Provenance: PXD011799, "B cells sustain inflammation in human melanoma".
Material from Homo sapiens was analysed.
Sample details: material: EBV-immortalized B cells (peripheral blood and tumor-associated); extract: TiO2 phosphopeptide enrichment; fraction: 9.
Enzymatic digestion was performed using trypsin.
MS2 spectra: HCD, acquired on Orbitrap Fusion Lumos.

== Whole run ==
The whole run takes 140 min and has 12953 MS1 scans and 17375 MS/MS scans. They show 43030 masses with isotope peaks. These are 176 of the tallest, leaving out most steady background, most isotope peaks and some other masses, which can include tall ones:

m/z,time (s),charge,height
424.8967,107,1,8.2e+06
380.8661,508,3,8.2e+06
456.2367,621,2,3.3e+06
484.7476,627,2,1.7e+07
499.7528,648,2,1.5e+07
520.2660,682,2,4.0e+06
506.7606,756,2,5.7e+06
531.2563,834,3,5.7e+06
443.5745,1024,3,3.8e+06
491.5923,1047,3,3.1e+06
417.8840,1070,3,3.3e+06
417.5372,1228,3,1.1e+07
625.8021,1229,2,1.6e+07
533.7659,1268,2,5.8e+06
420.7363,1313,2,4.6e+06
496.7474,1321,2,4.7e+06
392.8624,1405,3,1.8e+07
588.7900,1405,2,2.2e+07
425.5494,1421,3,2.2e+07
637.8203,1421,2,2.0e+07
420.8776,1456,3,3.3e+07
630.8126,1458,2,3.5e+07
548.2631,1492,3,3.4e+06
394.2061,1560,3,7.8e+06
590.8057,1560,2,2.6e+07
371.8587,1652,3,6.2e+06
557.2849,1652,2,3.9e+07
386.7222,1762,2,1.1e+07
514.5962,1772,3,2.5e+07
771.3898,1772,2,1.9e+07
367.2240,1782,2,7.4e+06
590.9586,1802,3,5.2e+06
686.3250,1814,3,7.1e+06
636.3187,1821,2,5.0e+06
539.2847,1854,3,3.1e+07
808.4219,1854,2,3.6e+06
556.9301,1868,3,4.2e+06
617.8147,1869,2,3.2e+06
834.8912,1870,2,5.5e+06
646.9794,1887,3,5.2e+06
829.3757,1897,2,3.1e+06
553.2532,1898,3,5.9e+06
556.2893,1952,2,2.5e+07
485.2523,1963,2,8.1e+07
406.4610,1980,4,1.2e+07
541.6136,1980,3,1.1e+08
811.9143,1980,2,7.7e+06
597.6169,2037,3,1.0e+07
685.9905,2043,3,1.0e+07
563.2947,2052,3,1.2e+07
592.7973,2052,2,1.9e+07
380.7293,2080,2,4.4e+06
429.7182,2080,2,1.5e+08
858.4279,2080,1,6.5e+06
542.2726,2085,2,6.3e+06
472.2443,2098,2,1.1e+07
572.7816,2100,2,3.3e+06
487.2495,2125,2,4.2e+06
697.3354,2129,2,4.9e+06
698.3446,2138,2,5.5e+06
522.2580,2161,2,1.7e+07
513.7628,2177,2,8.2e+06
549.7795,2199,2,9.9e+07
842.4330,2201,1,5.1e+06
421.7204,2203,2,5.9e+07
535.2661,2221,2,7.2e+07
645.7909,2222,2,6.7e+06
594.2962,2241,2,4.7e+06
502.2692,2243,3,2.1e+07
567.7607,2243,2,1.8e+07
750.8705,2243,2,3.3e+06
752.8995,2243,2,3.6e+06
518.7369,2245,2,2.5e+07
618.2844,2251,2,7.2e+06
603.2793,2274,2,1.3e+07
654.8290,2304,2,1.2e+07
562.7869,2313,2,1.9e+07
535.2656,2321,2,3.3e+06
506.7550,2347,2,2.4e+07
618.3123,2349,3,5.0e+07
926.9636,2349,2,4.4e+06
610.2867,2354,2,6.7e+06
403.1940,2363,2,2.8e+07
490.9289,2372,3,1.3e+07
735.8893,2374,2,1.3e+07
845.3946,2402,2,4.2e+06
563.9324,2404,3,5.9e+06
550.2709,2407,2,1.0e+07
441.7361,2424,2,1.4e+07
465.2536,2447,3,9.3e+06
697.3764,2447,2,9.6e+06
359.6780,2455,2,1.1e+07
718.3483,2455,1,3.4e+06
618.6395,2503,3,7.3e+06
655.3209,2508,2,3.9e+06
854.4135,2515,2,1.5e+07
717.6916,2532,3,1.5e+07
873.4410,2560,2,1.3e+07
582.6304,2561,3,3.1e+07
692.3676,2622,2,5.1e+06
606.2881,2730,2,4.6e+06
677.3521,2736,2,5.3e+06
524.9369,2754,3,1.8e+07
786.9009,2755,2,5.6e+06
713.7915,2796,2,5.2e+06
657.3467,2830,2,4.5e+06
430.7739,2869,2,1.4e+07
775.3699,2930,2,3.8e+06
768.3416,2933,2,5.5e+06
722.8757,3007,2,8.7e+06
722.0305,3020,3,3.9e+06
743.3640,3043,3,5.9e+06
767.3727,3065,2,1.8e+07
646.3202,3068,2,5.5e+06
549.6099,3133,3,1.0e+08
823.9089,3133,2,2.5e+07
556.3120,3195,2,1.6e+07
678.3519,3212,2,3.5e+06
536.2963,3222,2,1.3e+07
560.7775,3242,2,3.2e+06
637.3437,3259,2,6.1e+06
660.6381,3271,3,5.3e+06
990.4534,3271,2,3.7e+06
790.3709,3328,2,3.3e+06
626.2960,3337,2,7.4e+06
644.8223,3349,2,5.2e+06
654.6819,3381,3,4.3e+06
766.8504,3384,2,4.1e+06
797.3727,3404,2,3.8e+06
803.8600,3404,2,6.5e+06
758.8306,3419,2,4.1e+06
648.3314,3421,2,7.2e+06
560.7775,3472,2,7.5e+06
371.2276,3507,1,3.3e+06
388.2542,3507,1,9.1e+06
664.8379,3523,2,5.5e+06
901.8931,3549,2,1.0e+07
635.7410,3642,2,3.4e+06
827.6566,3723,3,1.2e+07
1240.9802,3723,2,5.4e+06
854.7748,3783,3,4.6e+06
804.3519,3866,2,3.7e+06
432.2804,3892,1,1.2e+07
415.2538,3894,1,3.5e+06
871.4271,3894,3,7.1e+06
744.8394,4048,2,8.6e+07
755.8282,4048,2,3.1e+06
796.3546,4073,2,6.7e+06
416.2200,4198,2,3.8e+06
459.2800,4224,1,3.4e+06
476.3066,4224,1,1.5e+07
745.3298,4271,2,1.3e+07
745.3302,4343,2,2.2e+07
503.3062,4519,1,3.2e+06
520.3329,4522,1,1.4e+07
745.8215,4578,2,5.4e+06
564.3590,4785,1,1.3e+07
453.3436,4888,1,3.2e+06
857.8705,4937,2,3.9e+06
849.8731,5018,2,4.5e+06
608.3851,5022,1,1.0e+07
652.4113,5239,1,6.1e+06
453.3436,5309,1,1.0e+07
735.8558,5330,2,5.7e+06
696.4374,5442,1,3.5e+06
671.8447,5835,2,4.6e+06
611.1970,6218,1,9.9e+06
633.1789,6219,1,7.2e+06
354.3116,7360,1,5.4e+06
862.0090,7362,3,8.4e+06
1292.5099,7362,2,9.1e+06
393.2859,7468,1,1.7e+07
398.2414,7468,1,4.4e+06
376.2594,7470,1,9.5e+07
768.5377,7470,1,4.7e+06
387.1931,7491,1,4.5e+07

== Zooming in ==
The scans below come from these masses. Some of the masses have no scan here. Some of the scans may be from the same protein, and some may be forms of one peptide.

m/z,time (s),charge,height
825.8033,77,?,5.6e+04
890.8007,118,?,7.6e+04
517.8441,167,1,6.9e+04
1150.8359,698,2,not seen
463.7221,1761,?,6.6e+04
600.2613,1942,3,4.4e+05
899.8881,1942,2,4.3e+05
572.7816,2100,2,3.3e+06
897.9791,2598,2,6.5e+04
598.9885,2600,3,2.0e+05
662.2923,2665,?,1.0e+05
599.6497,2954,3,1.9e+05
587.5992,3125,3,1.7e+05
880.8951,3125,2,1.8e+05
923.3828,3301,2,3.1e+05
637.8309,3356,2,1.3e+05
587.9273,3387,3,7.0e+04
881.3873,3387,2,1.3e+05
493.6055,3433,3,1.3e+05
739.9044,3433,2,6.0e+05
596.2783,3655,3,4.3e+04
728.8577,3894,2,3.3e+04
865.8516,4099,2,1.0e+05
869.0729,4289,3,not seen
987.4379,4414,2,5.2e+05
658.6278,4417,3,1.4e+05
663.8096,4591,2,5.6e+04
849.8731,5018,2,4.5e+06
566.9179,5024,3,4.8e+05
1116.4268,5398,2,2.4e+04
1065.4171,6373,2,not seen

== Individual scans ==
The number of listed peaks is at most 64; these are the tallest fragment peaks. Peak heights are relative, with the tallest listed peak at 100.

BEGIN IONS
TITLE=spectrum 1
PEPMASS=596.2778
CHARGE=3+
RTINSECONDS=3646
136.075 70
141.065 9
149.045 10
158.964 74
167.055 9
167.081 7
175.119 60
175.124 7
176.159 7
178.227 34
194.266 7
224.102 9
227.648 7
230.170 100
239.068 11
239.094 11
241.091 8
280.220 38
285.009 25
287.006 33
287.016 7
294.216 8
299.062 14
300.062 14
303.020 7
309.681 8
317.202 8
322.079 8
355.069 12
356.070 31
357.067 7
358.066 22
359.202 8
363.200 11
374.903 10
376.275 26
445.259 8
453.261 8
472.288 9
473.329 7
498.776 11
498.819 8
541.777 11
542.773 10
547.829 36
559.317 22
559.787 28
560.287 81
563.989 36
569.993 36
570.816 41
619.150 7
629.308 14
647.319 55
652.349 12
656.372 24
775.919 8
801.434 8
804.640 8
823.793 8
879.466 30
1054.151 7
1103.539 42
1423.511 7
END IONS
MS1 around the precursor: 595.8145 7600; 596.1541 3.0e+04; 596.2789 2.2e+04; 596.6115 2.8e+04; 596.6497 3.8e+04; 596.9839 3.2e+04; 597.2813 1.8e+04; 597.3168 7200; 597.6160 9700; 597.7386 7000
First choice: [+229.1629]-SQDSYPGS[+79.9663]PSLSPR [95%]
From: Ran-binding protein 10 (RANBP10, Q6VN20)
Peak annotations: {"136.08": "imm. Y", "175.12": "y1", "230.17": "whole tag", "317.20": "b1", "322.08": "int. PGS[+79.9663]", "359.20": "y3", "363.20": "y7-98^2+", "445.26": "b2", "472.29": "y4", "559.32": "y5", "560.29": "b3", "629.31": "b4-18", "647.32": "b4", "656.37": "y6", "879.47": "y9-98"}

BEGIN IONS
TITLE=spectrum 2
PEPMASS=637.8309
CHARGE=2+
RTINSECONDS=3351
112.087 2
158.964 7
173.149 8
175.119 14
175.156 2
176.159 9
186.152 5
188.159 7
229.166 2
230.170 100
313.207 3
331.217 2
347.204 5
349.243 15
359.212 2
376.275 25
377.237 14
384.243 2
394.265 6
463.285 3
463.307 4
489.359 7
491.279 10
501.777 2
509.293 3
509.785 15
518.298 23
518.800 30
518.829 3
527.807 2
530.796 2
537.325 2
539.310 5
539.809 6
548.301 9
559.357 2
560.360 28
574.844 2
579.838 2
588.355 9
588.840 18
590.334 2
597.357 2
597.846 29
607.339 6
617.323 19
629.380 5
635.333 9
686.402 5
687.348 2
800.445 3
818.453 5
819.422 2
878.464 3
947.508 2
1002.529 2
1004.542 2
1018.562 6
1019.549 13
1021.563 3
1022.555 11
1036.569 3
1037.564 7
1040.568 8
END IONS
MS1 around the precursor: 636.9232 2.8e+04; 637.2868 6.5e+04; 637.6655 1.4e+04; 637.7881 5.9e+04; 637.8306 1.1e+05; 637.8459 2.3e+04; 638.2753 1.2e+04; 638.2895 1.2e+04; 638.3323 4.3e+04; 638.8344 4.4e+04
First choice: [+229.1629]-FNGS[+79.9663]PSK[+229.1629] [99%]
From: Retinoblastoma-like protein 1 (RBL1, P28749)
Peak annotations: {"230.17": "whole tag", "349.24": "a1", "376.28": "y1", "377.24": "b1", "463.29": "a2", "463.31": "y2", "491.28": "b2", "548.30": "b3", "560.36": "y3", "588.84": "parent-98^2+", "617.32": "b4-98", "629.38": "y4-98", "686.40": "y5-98", "800.45": "y6-98"}

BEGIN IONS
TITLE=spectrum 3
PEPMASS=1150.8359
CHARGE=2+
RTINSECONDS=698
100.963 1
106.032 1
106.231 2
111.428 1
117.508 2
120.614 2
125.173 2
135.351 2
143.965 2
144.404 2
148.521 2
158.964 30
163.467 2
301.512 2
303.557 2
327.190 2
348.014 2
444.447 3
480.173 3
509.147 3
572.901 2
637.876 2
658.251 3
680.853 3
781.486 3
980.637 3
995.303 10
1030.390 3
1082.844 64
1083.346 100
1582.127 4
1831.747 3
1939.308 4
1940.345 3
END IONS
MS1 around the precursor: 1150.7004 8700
First choice: unknown

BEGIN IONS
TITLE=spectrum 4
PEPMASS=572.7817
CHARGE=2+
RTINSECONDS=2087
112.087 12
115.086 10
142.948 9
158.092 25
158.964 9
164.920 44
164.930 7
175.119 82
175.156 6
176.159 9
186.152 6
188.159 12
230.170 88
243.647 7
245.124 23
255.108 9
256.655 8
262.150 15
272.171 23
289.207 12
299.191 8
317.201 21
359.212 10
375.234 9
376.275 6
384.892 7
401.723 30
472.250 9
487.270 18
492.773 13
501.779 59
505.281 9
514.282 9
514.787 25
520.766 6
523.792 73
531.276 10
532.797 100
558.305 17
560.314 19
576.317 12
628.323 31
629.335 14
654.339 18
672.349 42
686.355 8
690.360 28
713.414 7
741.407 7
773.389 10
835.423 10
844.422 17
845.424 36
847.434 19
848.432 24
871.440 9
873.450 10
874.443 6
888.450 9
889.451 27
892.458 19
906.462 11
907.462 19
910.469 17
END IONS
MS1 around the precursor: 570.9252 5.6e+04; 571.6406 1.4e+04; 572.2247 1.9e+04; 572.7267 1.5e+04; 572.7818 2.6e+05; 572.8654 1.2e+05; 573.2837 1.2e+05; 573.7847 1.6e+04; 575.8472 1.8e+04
First choice: [+229.1629]-STS[+79.9663]ANISR [95%]
From: Potassium voltage-gated channel subfamily KQT member 5 (KCNQ5, Q9NR82)
Peak annotations: {"112.09": "imm. R-17", "158.09": "y1-17", "175.12": "y1", "230.17": "whole tag", "245.12": "y2-17", "262.15": "y2", "289.21": "a1", "317.20": "b1", "375.23": "y3", "472.25": "y4-17", "487.27": "b3-98", "523.79": "parent-98^2+", "558.31": "b4-98", "560.31": "y5", "629.34": "y6-98", "672.35": "b5-98"}

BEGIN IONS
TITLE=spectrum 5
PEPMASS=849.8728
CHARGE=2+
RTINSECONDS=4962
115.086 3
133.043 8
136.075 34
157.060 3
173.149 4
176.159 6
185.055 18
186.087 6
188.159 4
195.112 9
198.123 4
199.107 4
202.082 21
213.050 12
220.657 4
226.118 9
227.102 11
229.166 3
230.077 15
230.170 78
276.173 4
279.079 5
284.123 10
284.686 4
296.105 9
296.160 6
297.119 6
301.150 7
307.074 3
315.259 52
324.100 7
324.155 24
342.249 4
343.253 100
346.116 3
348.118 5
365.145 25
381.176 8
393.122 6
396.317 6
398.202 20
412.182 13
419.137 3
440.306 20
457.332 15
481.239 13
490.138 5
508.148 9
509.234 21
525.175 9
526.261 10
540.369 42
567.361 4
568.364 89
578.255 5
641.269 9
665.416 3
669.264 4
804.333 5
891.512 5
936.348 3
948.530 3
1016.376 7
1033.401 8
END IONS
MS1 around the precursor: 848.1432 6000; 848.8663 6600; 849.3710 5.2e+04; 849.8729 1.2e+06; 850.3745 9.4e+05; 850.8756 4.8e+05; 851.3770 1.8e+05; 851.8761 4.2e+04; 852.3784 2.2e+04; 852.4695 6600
First choice: [+229.1629]-LPQPPEGQC[+57.0215]YS[+79.9663]N [99%]
From: Ubiquitin-conjugating enzyme E2 variant 1 (UBE2V1, Q13404)
Peak annotations: {"133.04": "imm. C(cam)", "136.08": "imm. Y", "186.09": "int. GQ", "195.11": "int. PP", "198.12": "int. PQ-28", "199.11": "int. PE-28", "202.08": "y2-98", "226.12": "int. PQ", "227.10": "int. PE", "230.17": "whole tag", "284.12": "int. PEG", "296.11": "int. C[+57.0215]Y-28", "315.26": "a1", "324.10": "int. C[+57.0215]Y", "324.16": "int. PPE", "343.25": "b1", "346.12": "int. GQC[+57.0215]", "365.15": "y3-98", "381.18": "int. PPEG", "412.18": "int. PEGQ", "440.31": "b2", "509.23": "int. PPEGQ", "525.18": "y4-98", "540.37": "a3", "568.36": "b3", "665.42": "b4", "669.26": "int. PPEGQC[+57.0215]", "891.51": "b6", "936.35": "y8-98", "948.53": "b7", "1033.40": "y9-98"}

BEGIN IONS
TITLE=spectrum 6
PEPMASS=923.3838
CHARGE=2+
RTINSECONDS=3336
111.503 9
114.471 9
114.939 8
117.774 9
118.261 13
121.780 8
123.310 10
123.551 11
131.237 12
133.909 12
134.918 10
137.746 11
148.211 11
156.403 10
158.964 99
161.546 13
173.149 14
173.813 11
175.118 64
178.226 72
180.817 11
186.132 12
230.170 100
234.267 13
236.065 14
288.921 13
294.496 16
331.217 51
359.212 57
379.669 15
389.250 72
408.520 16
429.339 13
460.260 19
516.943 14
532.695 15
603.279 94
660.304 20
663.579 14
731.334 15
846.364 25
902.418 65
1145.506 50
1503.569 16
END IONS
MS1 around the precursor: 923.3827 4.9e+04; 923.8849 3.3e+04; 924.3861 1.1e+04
First choice: [+229.1629]-EEDGADAS[+79.9663]EEDLTR [98%]
From: Glutamate-rich protein 1 (ERICH1, Q86X53)
Peak annotations: {"175.12": "y1", "230.17": "whole tag", "331.22": "a1", "359.21": "b1", "389.25": "y3", "460.26": "a2", "603.28": "b3", "660.30": "b4", "731.33": "b5", "846.36": "b6", "902.42": "y8-98", "1145.51": "y11-98"}

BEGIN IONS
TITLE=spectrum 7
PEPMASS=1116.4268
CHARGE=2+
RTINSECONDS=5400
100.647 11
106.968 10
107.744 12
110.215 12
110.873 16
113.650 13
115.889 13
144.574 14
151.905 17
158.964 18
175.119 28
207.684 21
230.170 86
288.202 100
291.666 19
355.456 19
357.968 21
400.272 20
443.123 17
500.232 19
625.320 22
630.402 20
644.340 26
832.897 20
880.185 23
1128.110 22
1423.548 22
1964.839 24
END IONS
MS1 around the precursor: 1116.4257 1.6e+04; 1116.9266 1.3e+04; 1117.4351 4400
First choice: [+229.1629]-IGDEYAEDS[+79.9663]S[+79.9663]DEEDIR [35%]; alternatively [+229.1629]-IGDEY[+79.9663]AEDS[+79.9663]SDEEDIR [30%]; alternatively [+229.1629]-IGDEY[+79.9663]AEDSS[+79.9663]DEEDIR [25%]
These differ only in where the modification sits.
From: Ribosome biogenesis protein BOP1 (BOP1, Q14137)
Peak annotations (top candidate): {"175.12": "y1", "230.17": "whole tag", "288.20": "y2", "400.27": "b2", "644.34": "b4"}

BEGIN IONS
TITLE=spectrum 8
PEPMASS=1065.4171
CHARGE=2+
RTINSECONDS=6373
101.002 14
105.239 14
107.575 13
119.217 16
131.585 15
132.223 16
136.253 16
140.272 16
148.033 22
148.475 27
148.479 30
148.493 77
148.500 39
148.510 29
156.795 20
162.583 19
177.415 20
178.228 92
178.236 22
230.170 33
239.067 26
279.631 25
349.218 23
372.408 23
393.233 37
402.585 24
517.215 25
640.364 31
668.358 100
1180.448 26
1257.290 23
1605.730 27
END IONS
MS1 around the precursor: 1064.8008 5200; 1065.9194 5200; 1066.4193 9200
First choice: [+229.1629]-YFQISQDEDES[+79.9663]ESED [20%]; alternatively [+229.1629]-YFQIS[+79.9663]QDEDESESED [20%]; alternatively [+229.1629]-YFQISQDEDESES[+79.9663]ED [20%]
These differ only in where the modification sits.
From: Ribosomal protein eL22-like (RPL22L1, Q6P5R6), if the peptide is right
Peak annotations (top candidate): {"230.17": "whole tag", "393.23": "b1", "640.36": "a3", "668.36": "b3"}

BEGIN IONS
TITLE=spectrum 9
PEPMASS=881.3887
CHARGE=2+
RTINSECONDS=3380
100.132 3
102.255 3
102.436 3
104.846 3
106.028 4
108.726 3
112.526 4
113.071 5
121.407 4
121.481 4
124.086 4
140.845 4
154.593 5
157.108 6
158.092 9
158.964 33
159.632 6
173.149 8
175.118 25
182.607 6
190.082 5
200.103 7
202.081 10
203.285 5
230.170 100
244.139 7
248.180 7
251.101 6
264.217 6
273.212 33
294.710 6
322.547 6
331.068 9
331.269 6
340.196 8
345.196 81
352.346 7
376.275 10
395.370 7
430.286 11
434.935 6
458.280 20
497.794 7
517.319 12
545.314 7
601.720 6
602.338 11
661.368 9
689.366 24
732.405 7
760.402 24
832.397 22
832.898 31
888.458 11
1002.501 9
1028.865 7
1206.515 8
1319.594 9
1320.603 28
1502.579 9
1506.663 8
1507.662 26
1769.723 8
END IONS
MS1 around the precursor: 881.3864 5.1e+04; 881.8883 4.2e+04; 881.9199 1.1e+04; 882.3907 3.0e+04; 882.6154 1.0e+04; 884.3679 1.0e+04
First choice: [+229.1629]-DLSGSAQNSGC[+57.0215]LS[+79.9663]R picked at isotope +1 [70%]; alternatively [+229.1629]-DLSGSAQN[+0.9840]S[+79.9663]GC[+57.0215]LSR [20%]
From: Potassium voltage-gated channel subfamily KQT member 5 (KCNQ5, Q9NR82)
Peak annotations (top candidate): {"157.11": "y1-18", "158.09": "y1-17", "175.12": "y1", "230.17": "whole tag", "244.14": "y2-98", "345.20": "b1", "430.29": "a2", "458.28": "b2", "517.32": "a3", "545.31": "b3", "602.34": "b4", "661.37": "a5", "689.37": "b5", "732.41": "a6", "760.40": "b6", "888.46": "b7", "1002.50": "b8"}

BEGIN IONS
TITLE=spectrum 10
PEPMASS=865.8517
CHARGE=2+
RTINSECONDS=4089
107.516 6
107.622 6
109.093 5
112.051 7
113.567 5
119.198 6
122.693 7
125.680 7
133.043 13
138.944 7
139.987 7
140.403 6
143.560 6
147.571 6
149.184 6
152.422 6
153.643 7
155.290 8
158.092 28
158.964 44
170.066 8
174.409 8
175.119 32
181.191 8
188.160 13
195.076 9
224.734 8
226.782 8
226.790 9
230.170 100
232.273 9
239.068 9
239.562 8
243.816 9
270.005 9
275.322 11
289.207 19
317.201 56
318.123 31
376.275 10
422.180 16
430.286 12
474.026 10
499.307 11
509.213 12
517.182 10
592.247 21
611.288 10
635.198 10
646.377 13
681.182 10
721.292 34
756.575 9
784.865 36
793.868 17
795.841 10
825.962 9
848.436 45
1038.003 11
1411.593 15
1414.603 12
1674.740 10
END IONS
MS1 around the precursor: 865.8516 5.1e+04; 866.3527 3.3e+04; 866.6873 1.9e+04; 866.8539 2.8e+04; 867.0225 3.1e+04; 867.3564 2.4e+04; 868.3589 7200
First choice: [+229.1629]-SLS[+79.9663]FSDEM[+15.9949]SSC[+57.0215]R [75%]; alternatively [+229.1629]-SLSFS[+79.9663]DEM[+15.9949]SSC[+57.0215]R [25%]
These differ only in where the modification sits.
From: Protein FAM53B (FAM53B, Q14153)
Peak annotations (top candidate): {"133.04": "imm. C(cam)", "158.09": "y1-17", "175.12": "y1", "230.17": "whole tag", "289.21": "a1", "317.20": "b1", "318.12": "y2-17", "422.18": "y3", "430.29": "b2", "499.31": "b3-98", "509.21": "y4", "592.25": "y5-64", "646.38": "b4-98", "721.29": "y6-64", "848.44": "b6-98"}

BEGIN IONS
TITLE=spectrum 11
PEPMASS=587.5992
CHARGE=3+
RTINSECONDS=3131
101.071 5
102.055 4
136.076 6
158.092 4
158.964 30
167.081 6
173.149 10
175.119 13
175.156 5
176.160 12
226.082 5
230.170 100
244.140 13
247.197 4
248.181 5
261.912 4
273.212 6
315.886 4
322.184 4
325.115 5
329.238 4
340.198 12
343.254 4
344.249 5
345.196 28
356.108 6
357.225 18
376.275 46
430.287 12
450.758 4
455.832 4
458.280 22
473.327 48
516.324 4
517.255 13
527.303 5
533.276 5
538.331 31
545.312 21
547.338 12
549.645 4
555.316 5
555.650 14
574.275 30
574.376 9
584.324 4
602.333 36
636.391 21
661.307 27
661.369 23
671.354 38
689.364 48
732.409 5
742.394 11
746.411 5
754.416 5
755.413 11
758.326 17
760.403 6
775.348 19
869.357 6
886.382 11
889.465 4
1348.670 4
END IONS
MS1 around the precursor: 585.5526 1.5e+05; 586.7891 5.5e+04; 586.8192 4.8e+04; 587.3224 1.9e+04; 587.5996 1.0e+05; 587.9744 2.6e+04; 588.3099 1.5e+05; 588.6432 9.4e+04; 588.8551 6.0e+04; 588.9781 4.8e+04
First choice: [+229.1629]-DLSGSAQNSGC[+57.0215]LS[+79.9663]R [99%]
From: Potassium voltage-gated channel subfamily KQT member 5 (KCNQ5, Q9NR82)
Peak annotations: {"101.07": "imm. Q", "158.09": "y1-17", "175.12": "y1", "230.17": "whole tag", "244.14": "y2-98", "345.20": "b1", "357.23": "y3-98", "430.29": "a2", "458.28": "b2", "517.26": "y4-98", "527.30": "b3-18", "545.31": "b3", "574.28": "y5-98", "584.32": "b4-18", "602.33": "b4", "661.31": "y6-98", "661.37": "a5", "671.35": "b5-18", "689.36": "b5", "732.41": "a6", "742.39": "b6-18", "760.40": "b6", "775.35": "y7-98"}

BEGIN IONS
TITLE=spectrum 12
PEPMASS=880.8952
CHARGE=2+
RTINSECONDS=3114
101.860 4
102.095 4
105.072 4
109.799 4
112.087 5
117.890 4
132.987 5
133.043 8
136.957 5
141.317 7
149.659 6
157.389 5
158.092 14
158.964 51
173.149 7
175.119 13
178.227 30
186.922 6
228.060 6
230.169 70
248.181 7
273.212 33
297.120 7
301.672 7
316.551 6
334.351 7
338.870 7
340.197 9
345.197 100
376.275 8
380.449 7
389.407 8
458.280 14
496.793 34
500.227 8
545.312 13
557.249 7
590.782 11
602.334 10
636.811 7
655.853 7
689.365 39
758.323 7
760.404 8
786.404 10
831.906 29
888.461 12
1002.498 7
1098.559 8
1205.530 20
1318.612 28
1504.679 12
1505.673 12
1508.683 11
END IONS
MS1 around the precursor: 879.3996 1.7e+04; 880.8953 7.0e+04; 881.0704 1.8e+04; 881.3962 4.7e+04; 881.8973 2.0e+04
Same neutral mass as scan 11, at another charge and at about the same time. The peaks in common include that scan's b1, b2, b3, b4, b5, b6 and y1.
First choice: [+229.1629]-DLSGSAQNSGC[+57.0215]LS[+79.9663]R [60%]; alternatively [+229.1629]-DLSGSAQNS[+79.9663]GC[+57.0215]LSR [35%]
These differ only in where the modification sits.
From: Potassium voltage-gated channel subfamily KQT member 5 (KCNQ5, Q9NR82)
Peak annotations (top candidate): {"112.09": "imm. R-17", "133.04": "imm. C(cam)", "158.09": "y1-17", "175.12": "y1", "230.17": "whole tag", "345.20": "b1", "458.28": "b2", "545.31": "b3", "602.33": "b4", "689.37": "b5", "760.40": "b6", "831.91": "parent-98^2+", "888.46": "b7", "1002.50": "b8", "1205.53": "y12-98", "1318.61": "y13-98"}

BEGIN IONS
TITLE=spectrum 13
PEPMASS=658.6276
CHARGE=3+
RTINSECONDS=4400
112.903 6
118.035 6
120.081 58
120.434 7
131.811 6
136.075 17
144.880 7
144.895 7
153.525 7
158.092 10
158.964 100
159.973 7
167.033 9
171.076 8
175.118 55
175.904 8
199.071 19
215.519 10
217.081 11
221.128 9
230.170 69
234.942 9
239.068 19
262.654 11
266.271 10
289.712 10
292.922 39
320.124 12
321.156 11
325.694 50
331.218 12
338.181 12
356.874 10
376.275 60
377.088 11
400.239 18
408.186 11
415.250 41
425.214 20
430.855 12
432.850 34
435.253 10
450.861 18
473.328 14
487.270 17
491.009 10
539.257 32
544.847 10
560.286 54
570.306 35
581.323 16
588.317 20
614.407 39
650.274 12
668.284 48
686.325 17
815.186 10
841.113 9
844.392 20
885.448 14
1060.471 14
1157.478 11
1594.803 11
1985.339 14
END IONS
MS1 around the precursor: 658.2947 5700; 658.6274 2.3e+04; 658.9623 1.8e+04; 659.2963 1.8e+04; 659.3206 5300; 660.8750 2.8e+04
First choice: [+229.1629]-TS[+79.9663]STLDSEGTFNSYR [80%]; alternatively [+229.1629]-TSS[+79.9663]TLDSEGTFNSYR [15%]
These differ only in where the modification sits.
From: TBC1 domain family member 5 (TBC1D5, Q92609)
Peak annotations (top candidate): {"120.08": "imm. F", "136.08": "imm. Y", "158.09": "y1-17", "175.12": "y1", "230.17": "whole tag", "321.16": "y2-17", "331.22": "b1", "338.18": "y2", "400.24": "b2-98", "408.19": "y3-17", "425.21": "y3", "487.27": "b3-98", "539.26": "y4", "588.32": "b4-98", "668.28": "b4-18", "686.33": "y5", "844.39": "y7", "1060.47": "y9", "1157.48": "y10-18"}

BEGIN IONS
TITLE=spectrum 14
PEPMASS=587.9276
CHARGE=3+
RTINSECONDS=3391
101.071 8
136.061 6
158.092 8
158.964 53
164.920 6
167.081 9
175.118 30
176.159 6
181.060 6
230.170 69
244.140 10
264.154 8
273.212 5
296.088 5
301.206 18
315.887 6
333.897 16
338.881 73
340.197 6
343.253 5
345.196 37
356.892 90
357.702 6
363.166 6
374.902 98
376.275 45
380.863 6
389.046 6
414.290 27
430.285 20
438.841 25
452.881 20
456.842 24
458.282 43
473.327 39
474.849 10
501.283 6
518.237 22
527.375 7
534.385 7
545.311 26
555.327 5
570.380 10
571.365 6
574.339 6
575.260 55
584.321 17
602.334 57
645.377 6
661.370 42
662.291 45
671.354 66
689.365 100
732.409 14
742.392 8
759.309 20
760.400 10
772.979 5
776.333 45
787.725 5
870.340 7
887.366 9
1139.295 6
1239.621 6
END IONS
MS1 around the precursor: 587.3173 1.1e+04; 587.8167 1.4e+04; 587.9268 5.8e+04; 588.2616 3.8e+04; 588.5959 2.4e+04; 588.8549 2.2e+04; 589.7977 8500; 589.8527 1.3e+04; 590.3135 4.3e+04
Against scan 11, the neutral mass is about 0.99 Da heavier. The peaks in common include that scan's b1, b2, b3, b4, b5, b6 and y1.
First choice: [+229.1629]-DLSGSAQN[+0.9840]S[+79.9663]GC[+57.0215]LSR [85%]
From: Potassium voltage-gated channel subfamily KQT member 5 (KCNQ5, Q9NR82)
Peak annotations: {"101.07": "imm. Q", "158.09": "y1-17", "175.12": "y1", "230.17": "whole tag", "244.14": "y2-18", "345.20": "b1", "430.29": "a2", "458.28": "b2", "518.24": "y4-17", "545.31": "b3", "574.34": "a4", "575.26": "y5-17", "584.32": "b4-18", "602.33": "b4", "661.37": "a5", "671.35": "b5-18", "689.37": "b5", "732.41": "a6", "742.39": "b6-18", "760.40": "b6", "776.33": "y7-98"}

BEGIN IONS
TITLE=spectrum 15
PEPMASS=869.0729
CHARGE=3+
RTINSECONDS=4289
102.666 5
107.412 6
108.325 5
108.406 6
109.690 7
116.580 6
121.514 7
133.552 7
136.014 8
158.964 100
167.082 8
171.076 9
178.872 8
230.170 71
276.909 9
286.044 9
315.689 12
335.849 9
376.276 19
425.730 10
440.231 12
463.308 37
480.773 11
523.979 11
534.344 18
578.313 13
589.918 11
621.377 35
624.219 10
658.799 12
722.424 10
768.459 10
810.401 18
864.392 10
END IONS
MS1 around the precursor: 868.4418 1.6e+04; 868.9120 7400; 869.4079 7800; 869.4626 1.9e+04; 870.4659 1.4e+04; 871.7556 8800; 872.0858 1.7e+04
First choice: [+229.1629]-SFNYS[+79.9663]PNSSTSEVSSTSASK[+229.1629] [70%]; alternatively [+229.1629]-SFNYSPNSSTSEVS[+79.9663]STSASK[+229.1629] [5%]
These differ only in where the modification sits.
From: Regulation of nuclear pre-mRNA domain-containing protein 2 (RPRD2, Q5VT52), if the peptide is right
Peak annotations (top candidate): {"230.17": "whole tag", "376.28": "y1", "440.23": "y7-17^2+", "463.31": "y2", "534.34": "y3", "578.31": "b3", "621.38": "y4", "722.42": "y5", "810.40": "b5-98"}

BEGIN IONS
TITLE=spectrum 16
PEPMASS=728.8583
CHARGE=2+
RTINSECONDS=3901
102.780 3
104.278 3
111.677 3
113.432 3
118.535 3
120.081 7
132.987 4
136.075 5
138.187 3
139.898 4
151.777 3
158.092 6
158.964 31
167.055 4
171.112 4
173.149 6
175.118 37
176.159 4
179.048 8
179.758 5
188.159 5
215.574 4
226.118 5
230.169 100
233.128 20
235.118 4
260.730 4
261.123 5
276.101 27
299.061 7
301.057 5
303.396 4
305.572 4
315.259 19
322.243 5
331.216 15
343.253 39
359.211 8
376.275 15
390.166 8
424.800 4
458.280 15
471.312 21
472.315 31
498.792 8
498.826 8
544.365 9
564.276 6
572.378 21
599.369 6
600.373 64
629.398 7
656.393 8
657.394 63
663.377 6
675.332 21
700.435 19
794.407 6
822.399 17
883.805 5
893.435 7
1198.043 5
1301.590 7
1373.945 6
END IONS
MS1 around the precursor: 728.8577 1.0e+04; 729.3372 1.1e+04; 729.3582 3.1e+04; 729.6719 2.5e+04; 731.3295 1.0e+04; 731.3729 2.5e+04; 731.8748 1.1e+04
First choice: [+229.1629]-EVC[+57.0215]GFAPYER [99%]
From: Large ribosomal subunit protein eL36 (RPL36, Q9Y3U8)
Peak annotations: {"120.08": "imm. F", "136.08": "imm. Y", "158.09": "y1-17", "175.12": "y1", "230.17": "whole tag", "331.22": "a1", "359.21": "b1", "458.28": "b2", "564.28": "y4", "675.33": "b4", "794.41": "a5", "822.40": "b5", "893.44": "b6"}

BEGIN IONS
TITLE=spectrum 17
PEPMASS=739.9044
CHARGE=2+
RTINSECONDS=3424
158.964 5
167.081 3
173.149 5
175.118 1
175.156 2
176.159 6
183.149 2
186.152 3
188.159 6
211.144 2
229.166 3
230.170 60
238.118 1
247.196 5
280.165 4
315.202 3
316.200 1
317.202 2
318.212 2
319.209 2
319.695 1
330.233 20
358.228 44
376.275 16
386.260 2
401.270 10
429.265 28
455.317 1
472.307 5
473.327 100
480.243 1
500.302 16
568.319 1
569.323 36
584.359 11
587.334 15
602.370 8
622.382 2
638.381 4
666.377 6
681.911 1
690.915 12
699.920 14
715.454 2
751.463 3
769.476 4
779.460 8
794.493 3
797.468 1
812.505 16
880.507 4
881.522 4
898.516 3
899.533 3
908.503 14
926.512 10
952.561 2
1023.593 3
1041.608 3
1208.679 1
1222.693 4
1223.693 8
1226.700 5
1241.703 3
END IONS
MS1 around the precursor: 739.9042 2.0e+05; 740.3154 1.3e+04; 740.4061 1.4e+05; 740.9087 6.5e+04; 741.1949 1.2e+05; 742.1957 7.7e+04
First choice: [+229.1629]-QAAS[+79.9663]PLEPK[+229.1629] [99%]
From: Nuclear mitotic apparatus protein 1 (NUMA1, Q14980)
Peak annotations: {"183.15": "int. PL-28", "211.14": "int. PL", "230.17": "whole tag", "330.23": "a1", "358.23": "b1", "376.28": "y1", "401.27": "a2", "429.27": "b2", "455.32": "y2-18", "472.31": "a3", "473.33": "y2", "500.30": "b3", "569.32": "b4-98", "584.36": "y3-18", "602.37": "y3", "666.38": "b5-98", "690.92": "parent-98^2+", "715.45": "y4", "779.46": "b6-98", "794.49": "y5-18", "812.51": "y5", "881.52": "y6-98", "908.50": "b7-98", "952.56": "y7-98", "1023.59": "y8-98"}

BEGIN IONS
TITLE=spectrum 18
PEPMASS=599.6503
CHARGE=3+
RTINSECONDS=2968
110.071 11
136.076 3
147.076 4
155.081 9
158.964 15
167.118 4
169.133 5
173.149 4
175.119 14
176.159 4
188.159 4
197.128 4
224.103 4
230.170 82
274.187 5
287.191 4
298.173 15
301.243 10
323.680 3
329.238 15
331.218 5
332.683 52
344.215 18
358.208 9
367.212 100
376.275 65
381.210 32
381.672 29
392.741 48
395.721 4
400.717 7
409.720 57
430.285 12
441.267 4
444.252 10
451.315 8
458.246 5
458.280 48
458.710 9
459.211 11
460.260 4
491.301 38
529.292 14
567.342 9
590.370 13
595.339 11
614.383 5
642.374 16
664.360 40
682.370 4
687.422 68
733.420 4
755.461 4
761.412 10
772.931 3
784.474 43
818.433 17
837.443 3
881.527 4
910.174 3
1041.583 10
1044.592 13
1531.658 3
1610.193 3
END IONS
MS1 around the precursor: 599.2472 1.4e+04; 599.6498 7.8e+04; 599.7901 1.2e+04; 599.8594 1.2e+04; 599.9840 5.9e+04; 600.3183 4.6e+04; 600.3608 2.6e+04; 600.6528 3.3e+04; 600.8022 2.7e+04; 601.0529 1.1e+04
First choice: [+229.1629]-VEHS[+79.9663]PGPPPVDK[+229.1629] [99%]
From: YY1-associated protein 1 (YY1AP1, Q9H869)
Peak annotations: {"110.07": "imm. H", "155.08": "int. PG", "169.13": "int. PV-28", "197.13": "int. PV", "230.17": "whole tag", "298.17": "b3^2+", "301.24": "a1", "329.24": "b1", "332.68": "b4-98^2+", "344.22": "y4^2+", "376.28": "y1", "381.21": "b5-98^2+", "381.67": "b4^2+", "392.74": "y5^2+", "409.72": "b6-98^2+", "430.29": "a2", "441.27": "y6^2+", "458.25": "b7-98^2+", "458.28": "b2", "458.71": "b6^2+", "491.30": "y2", "567.34": "a3", "590.37": "y3", "595.34": "b3", "664.36": "b4-98", "687.42": "y4", "761.41": "b5-98", "784.47": "y5", "818.43": "b6-98", "881.53": "y6"}
Probable co-eluting peptide: [+229.1629]-GGGQIIPTAR (2+, m/z 599.86): y1 175.12, y4 444.25, b4 529.29, b5 642.37, b6 755.46

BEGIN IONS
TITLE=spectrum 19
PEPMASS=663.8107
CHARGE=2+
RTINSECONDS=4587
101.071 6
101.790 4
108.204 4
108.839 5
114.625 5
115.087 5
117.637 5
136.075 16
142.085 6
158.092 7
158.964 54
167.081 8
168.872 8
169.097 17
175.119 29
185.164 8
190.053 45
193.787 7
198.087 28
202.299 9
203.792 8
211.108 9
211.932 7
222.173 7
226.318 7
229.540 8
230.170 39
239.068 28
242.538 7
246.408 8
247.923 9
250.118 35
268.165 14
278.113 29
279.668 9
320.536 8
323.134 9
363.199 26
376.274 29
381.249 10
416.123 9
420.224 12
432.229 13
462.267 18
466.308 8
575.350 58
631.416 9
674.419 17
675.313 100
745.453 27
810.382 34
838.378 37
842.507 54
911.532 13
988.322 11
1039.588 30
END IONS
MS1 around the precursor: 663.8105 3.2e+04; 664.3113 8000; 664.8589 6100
First choice: [+42.0106]-M[+15.9949]QS[+79.9663]PAVLVTSR [99%]
From: HCLS1-binding protein 3 (HS1BP3, Q53T59)
Peak annotations: {"101.07": "imm. Q", "158.09": "y1-17", "175.12": "y1", "190.05": "b1", "268.17": "int. PAV", "279.67": "y5-17^2+", "363.20": "y3", "381.25": "int. PAVL", "462.27": "y4", "575.35": "y5", "674.42": "y6", "745.45": "y7", "842.51": "y8", "911.53": "y9-98", "1039.59": "y10-98"}

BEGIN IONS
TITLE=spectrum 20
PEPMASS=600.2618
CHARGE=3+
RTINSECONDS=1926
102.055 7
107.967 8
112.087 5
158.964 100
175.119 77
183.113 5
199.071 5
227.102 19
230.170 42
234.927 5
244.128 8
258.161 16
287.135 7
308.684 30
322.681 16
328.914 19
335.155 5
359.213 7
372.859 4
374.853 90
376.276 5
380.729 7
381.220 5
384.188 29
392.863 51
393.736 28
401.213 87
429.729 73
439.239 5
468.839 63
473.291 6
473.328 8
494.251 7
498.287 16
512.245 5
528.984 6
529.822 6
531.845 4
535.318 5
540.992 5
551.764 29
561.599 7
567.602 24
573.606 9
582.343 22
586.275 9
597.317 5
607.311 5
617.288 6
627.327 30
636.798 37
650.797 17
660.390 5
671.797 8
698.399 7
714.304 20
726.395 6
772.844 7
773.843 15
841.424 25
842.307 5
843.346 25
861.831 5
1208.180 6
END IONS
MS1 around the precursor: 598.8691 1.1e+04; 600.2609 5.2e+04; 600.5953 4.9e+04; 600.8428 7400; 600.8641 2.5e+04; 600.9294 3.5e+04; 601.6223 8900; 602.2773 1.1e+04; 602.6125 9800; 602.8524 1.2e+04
First choice: [+229.1629]-EREVDEDS[+79.9663]EPER [99%]
From: Ubiquitin carboxyl-terminal hydrolase 39 (USP39, Q53GS9)
Peak annotations: {"102.06": "imm. E", "112.09": "imm. R-17", "175.12": "y1", "227.10": "int. EP", "230.17": "whole tag", "258.16": "b2^2+", "287.14": "y2-17", "322.68": "b3^2+", "359.21": "b1", "384.19": "y3-17", "401.21": "y3", "429.73": "b5^2+", "494.25": "b6^2+", "498.29": "b2-17", "512.25": "y4-18", "551.76": "b7^2+", "567.60": "parent-98^3+", "586.28": "b8-98^2+", "627.33": "b3-17", "650.80": "b9-98^2+", "671.80": "y11-98^2+", "714.30": "y6-98", "726.40": "b4-17", "841.42": "b5-17", "843.35": "y7-98"}

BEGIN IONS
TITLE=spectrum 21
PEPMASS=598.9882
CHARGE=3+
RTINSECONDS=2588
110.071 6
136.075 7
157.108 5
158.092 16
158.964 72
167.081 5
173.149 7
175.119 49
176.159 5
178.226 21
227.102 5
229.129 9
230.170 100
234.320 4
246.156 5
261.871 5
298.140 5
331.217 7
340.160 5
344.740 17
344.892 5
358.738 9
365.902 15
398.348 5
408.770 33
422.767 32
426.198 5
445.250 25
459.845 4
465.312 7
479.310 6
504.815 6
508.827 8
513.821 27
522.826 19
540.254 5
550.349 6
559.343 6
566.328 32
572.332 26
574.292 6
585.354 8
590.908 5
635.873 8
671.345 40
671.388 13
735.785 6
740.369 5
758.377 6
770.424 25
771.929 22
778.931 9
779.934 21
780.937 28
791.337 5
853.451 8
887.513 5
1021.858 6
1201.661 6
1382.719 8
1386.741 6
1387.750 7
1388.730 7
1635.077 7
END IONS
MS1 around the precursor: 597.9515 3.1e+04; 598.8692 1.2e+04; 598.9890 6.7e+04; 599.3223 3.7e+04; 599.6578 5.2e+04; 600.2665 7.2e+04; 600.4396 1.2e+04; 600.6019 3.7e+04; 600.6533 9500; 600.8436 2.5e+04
First choice: [+229.1629]-EK[+229.1629]QLS[+79.9663]PEAQAR [99%]
From: PHD finger protein 14 (PHF14, O94880)
Peak annotations: {"157.11": "y1-18", "158.09": "y1-17", "175.12": "y1", "229.13": "y2-17", "230.17": "whole tag", "246.16": "y2", "298.14": "int. PEA", "331.22": "a1", "358.74": "b2^2+", "422.77": "b3^2+", "426.20": "int. PEAQ", "445.25": "y4", "479.31": "b4^2+", "513.82": "b5-98^2+", "566.33": "parent-98^3+", "574.29": "y5", "671.35": "y6", "740.37": "y7-98", "853.45": "y8-98"}

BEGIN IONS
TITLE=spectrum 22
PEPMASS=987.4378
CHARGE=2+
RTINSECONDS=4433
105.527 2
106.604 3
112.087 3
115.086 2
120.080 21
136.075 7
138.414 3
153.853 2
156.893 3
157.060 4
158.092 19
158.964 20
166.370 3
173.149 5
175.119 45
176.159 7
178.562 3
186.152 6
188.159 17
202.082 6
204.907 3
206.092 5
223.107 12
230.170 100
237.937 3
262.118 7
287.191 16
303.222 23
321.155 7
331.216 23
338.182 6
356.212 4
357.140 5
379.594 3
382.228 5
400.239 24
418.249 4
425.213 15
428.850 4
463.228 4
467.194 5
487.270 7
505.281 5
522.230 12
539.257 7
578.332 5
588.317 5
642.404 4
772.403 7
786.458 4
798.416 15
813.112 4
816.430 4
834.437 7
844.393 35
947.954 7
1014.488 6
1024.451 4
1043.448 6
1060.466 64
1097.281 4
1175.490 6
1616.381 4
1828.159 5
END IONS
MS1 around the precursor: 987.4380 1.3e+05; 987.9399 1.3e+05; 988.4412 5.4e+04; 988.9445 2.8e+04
First choice: [+229.1629]-TSST[+79.9663]LDSEGTFNSYR [90%]; alternatively [+229.1629]-TSS[+79.9663]TLDSEGTFNSYR [5%]
These differ only in where the modification sits.
From: TBC1 domain family member 5 (TBC1D5, Q92609)
Peak annotations (top candidate): {"112.09": "imm. R-17", "120.08": "imm. F", "136.08": "imm. Y", "158.09": "y1-17", "175.12": "y1", "202.08": "int. NS", "230.17": "whole tag", "262.12": "int. FN", "303.22": "a1", "321.16": "y2-17", "331.22": "b1", "338.18": "y2", "400.24": "b2-18", "418.25": "b2", "425.21": "y3", "487.27": "b3-18", "505.28": "b3", "522.23": "y4-17", "539.26": "y4", "588.32": "b4-98", "816.43": "b6-98", "844.39": "y7", "1043.45": "y9-17", "1060.47": "y9", "1175.49": "y10"}

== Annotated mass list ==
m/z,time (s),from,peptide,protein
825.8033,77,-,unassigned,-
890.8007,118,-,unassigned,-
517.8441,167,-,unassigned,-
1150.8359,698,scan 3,unassigned,-
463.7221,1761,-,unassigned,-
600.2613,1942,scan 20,[+229.1629]-EREVDEDS[+79.9663]EPER,USP39
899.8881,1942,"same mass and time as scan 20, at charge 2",[+229.1629]-EREVDEDS[+79.9663]EPER,USP39
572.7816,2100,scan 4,[+229.1629]-STS[+79.9663]ANISR,KCNQ5
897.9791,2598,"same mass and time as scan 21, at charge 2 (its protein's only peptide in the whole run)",[+229.1629]-EK[+229.1629]QLS[+79.9663]PEAQAR,PHF14 (rests on one peptide)
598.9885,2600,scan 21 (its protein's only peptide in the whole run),[+229.1629]-EK[+229.1629]QLS[+79.9663]PEAQAR,PHF14 (rests on one peptide)
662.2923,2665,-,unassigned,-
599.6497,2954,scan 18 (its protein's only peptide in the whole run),[+229.1629]-VEHS[+79.9663]PGPPPVDK[+229.1629],YY1AP1 (rests on one peptide)
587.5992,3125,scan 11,[+229.1629]-DLSGSAQNSGC[+57.0215]LS[+79.9663]R,KCNQ5
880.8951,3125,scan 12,[+229.1629]-DLSGSAQNSGC[+57.0215]LS[+79.9663]R (site uncertain),KCNQ5
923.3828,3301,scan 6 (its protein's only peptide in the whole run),[+229.1629]-EEDGADAS[+79.9663]EEDLTR,ERICH1 (rests on one peptide)
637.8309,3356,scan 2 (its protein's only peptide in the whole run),[+229.1629]-FNGS[+79.9663]PSK[+229.1629],RBL1 (rests on one peptide)
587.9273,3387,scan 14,[+229.1629]-DLSGSAQN[+0.9840]S[+79.9663]GC[+57.0215]LSR,KCNQ5
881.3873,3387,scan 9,[+229.1629]-DLSGSAQNSGC[+57.0215]LS[+79.9663]R picked at isotope +1 (modification uncertain),KCNQ5
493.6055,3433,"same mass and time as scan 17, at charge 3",[+229.1629]-QAAS[+79.9663]PLEPK[+229.1629],NUMA1
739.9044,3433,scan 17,[+229.1629]-QAAS[+79.9663]PLEPK[+229.1629],NUMA1
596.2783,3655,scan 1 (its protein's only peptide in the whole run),[+229.1629]-SQDSYPGS[+79.9663]PSLSPR,RANBP10 (rests on one peptide)
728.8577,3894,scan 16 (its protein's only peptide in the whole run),[+229.1629]-EVC[+57.0215]GFAPYER,RPL36 (rests on one peptide)
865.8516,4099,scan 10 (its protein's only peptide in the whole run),[+229.1629]-SLS[+79.9663]FSDEM[+15.9949]SSC[+57.0215]R (site uncertain),FAM53B (rests on one peptide)
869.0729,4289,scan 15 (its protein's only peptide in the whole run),[+229.1629]-SFNYS[+79.9663]PNSSTSEVSSTSASK[+229.1629] (uncertain),"RPRD2, if the peptide is right (rests on one peptide)"
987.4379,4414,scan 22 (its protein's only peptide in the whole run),[+229.1629]-TSST[+79.9663]LDSEGTFNSYR (site uncertain),TBC1D5 (rests on one peptide)
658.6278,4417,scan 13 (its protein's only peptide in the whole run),[+229.1629]-TS[+79.9663]STLDSEGTFNSYR (site uncertain),TBC1D5 (rests on one peptide)
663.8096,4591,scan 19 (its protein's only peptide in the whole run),[+42.0106]-M[+15.9949]QS[+79.9663]PAVLVTSR,HS1BP3 (rests on one peptide)
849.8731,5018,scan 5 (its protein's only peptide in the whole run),[+229.1629]-LPQPPEGQC[+57.0215]YS[+79.9663]N,UBE2V1 (rests on one peptide)
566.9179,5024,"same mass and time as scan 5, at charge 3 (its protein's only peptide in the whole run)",[+229.1629]-LPQPPEGQC[+57.0215]YS[+79.9663]N,UBE2V1 (rests on one peptide)
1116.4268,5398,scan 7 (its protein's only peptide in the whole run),[+229.1629]-IGDEYAEDS[+79.9663]S[+79.9663]DEEDIR (site uncertain),BOP1 (rests on one peptide)
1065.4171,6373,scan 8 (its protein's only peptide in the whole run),[+229.1629]-YFQISQDEDES[+79.9663]ESED (only a guess),"RPL22L1, if the peptide is right (rests on one peptide)"

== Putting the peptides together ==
- Scans 4, 9, 11, 12 and 14: 2 peptides of Potassium voltage-gated channel subfamily KQT member 5 (KCNQ5, Q9NR82). These scans cover residues 665-686 of its 932 residues.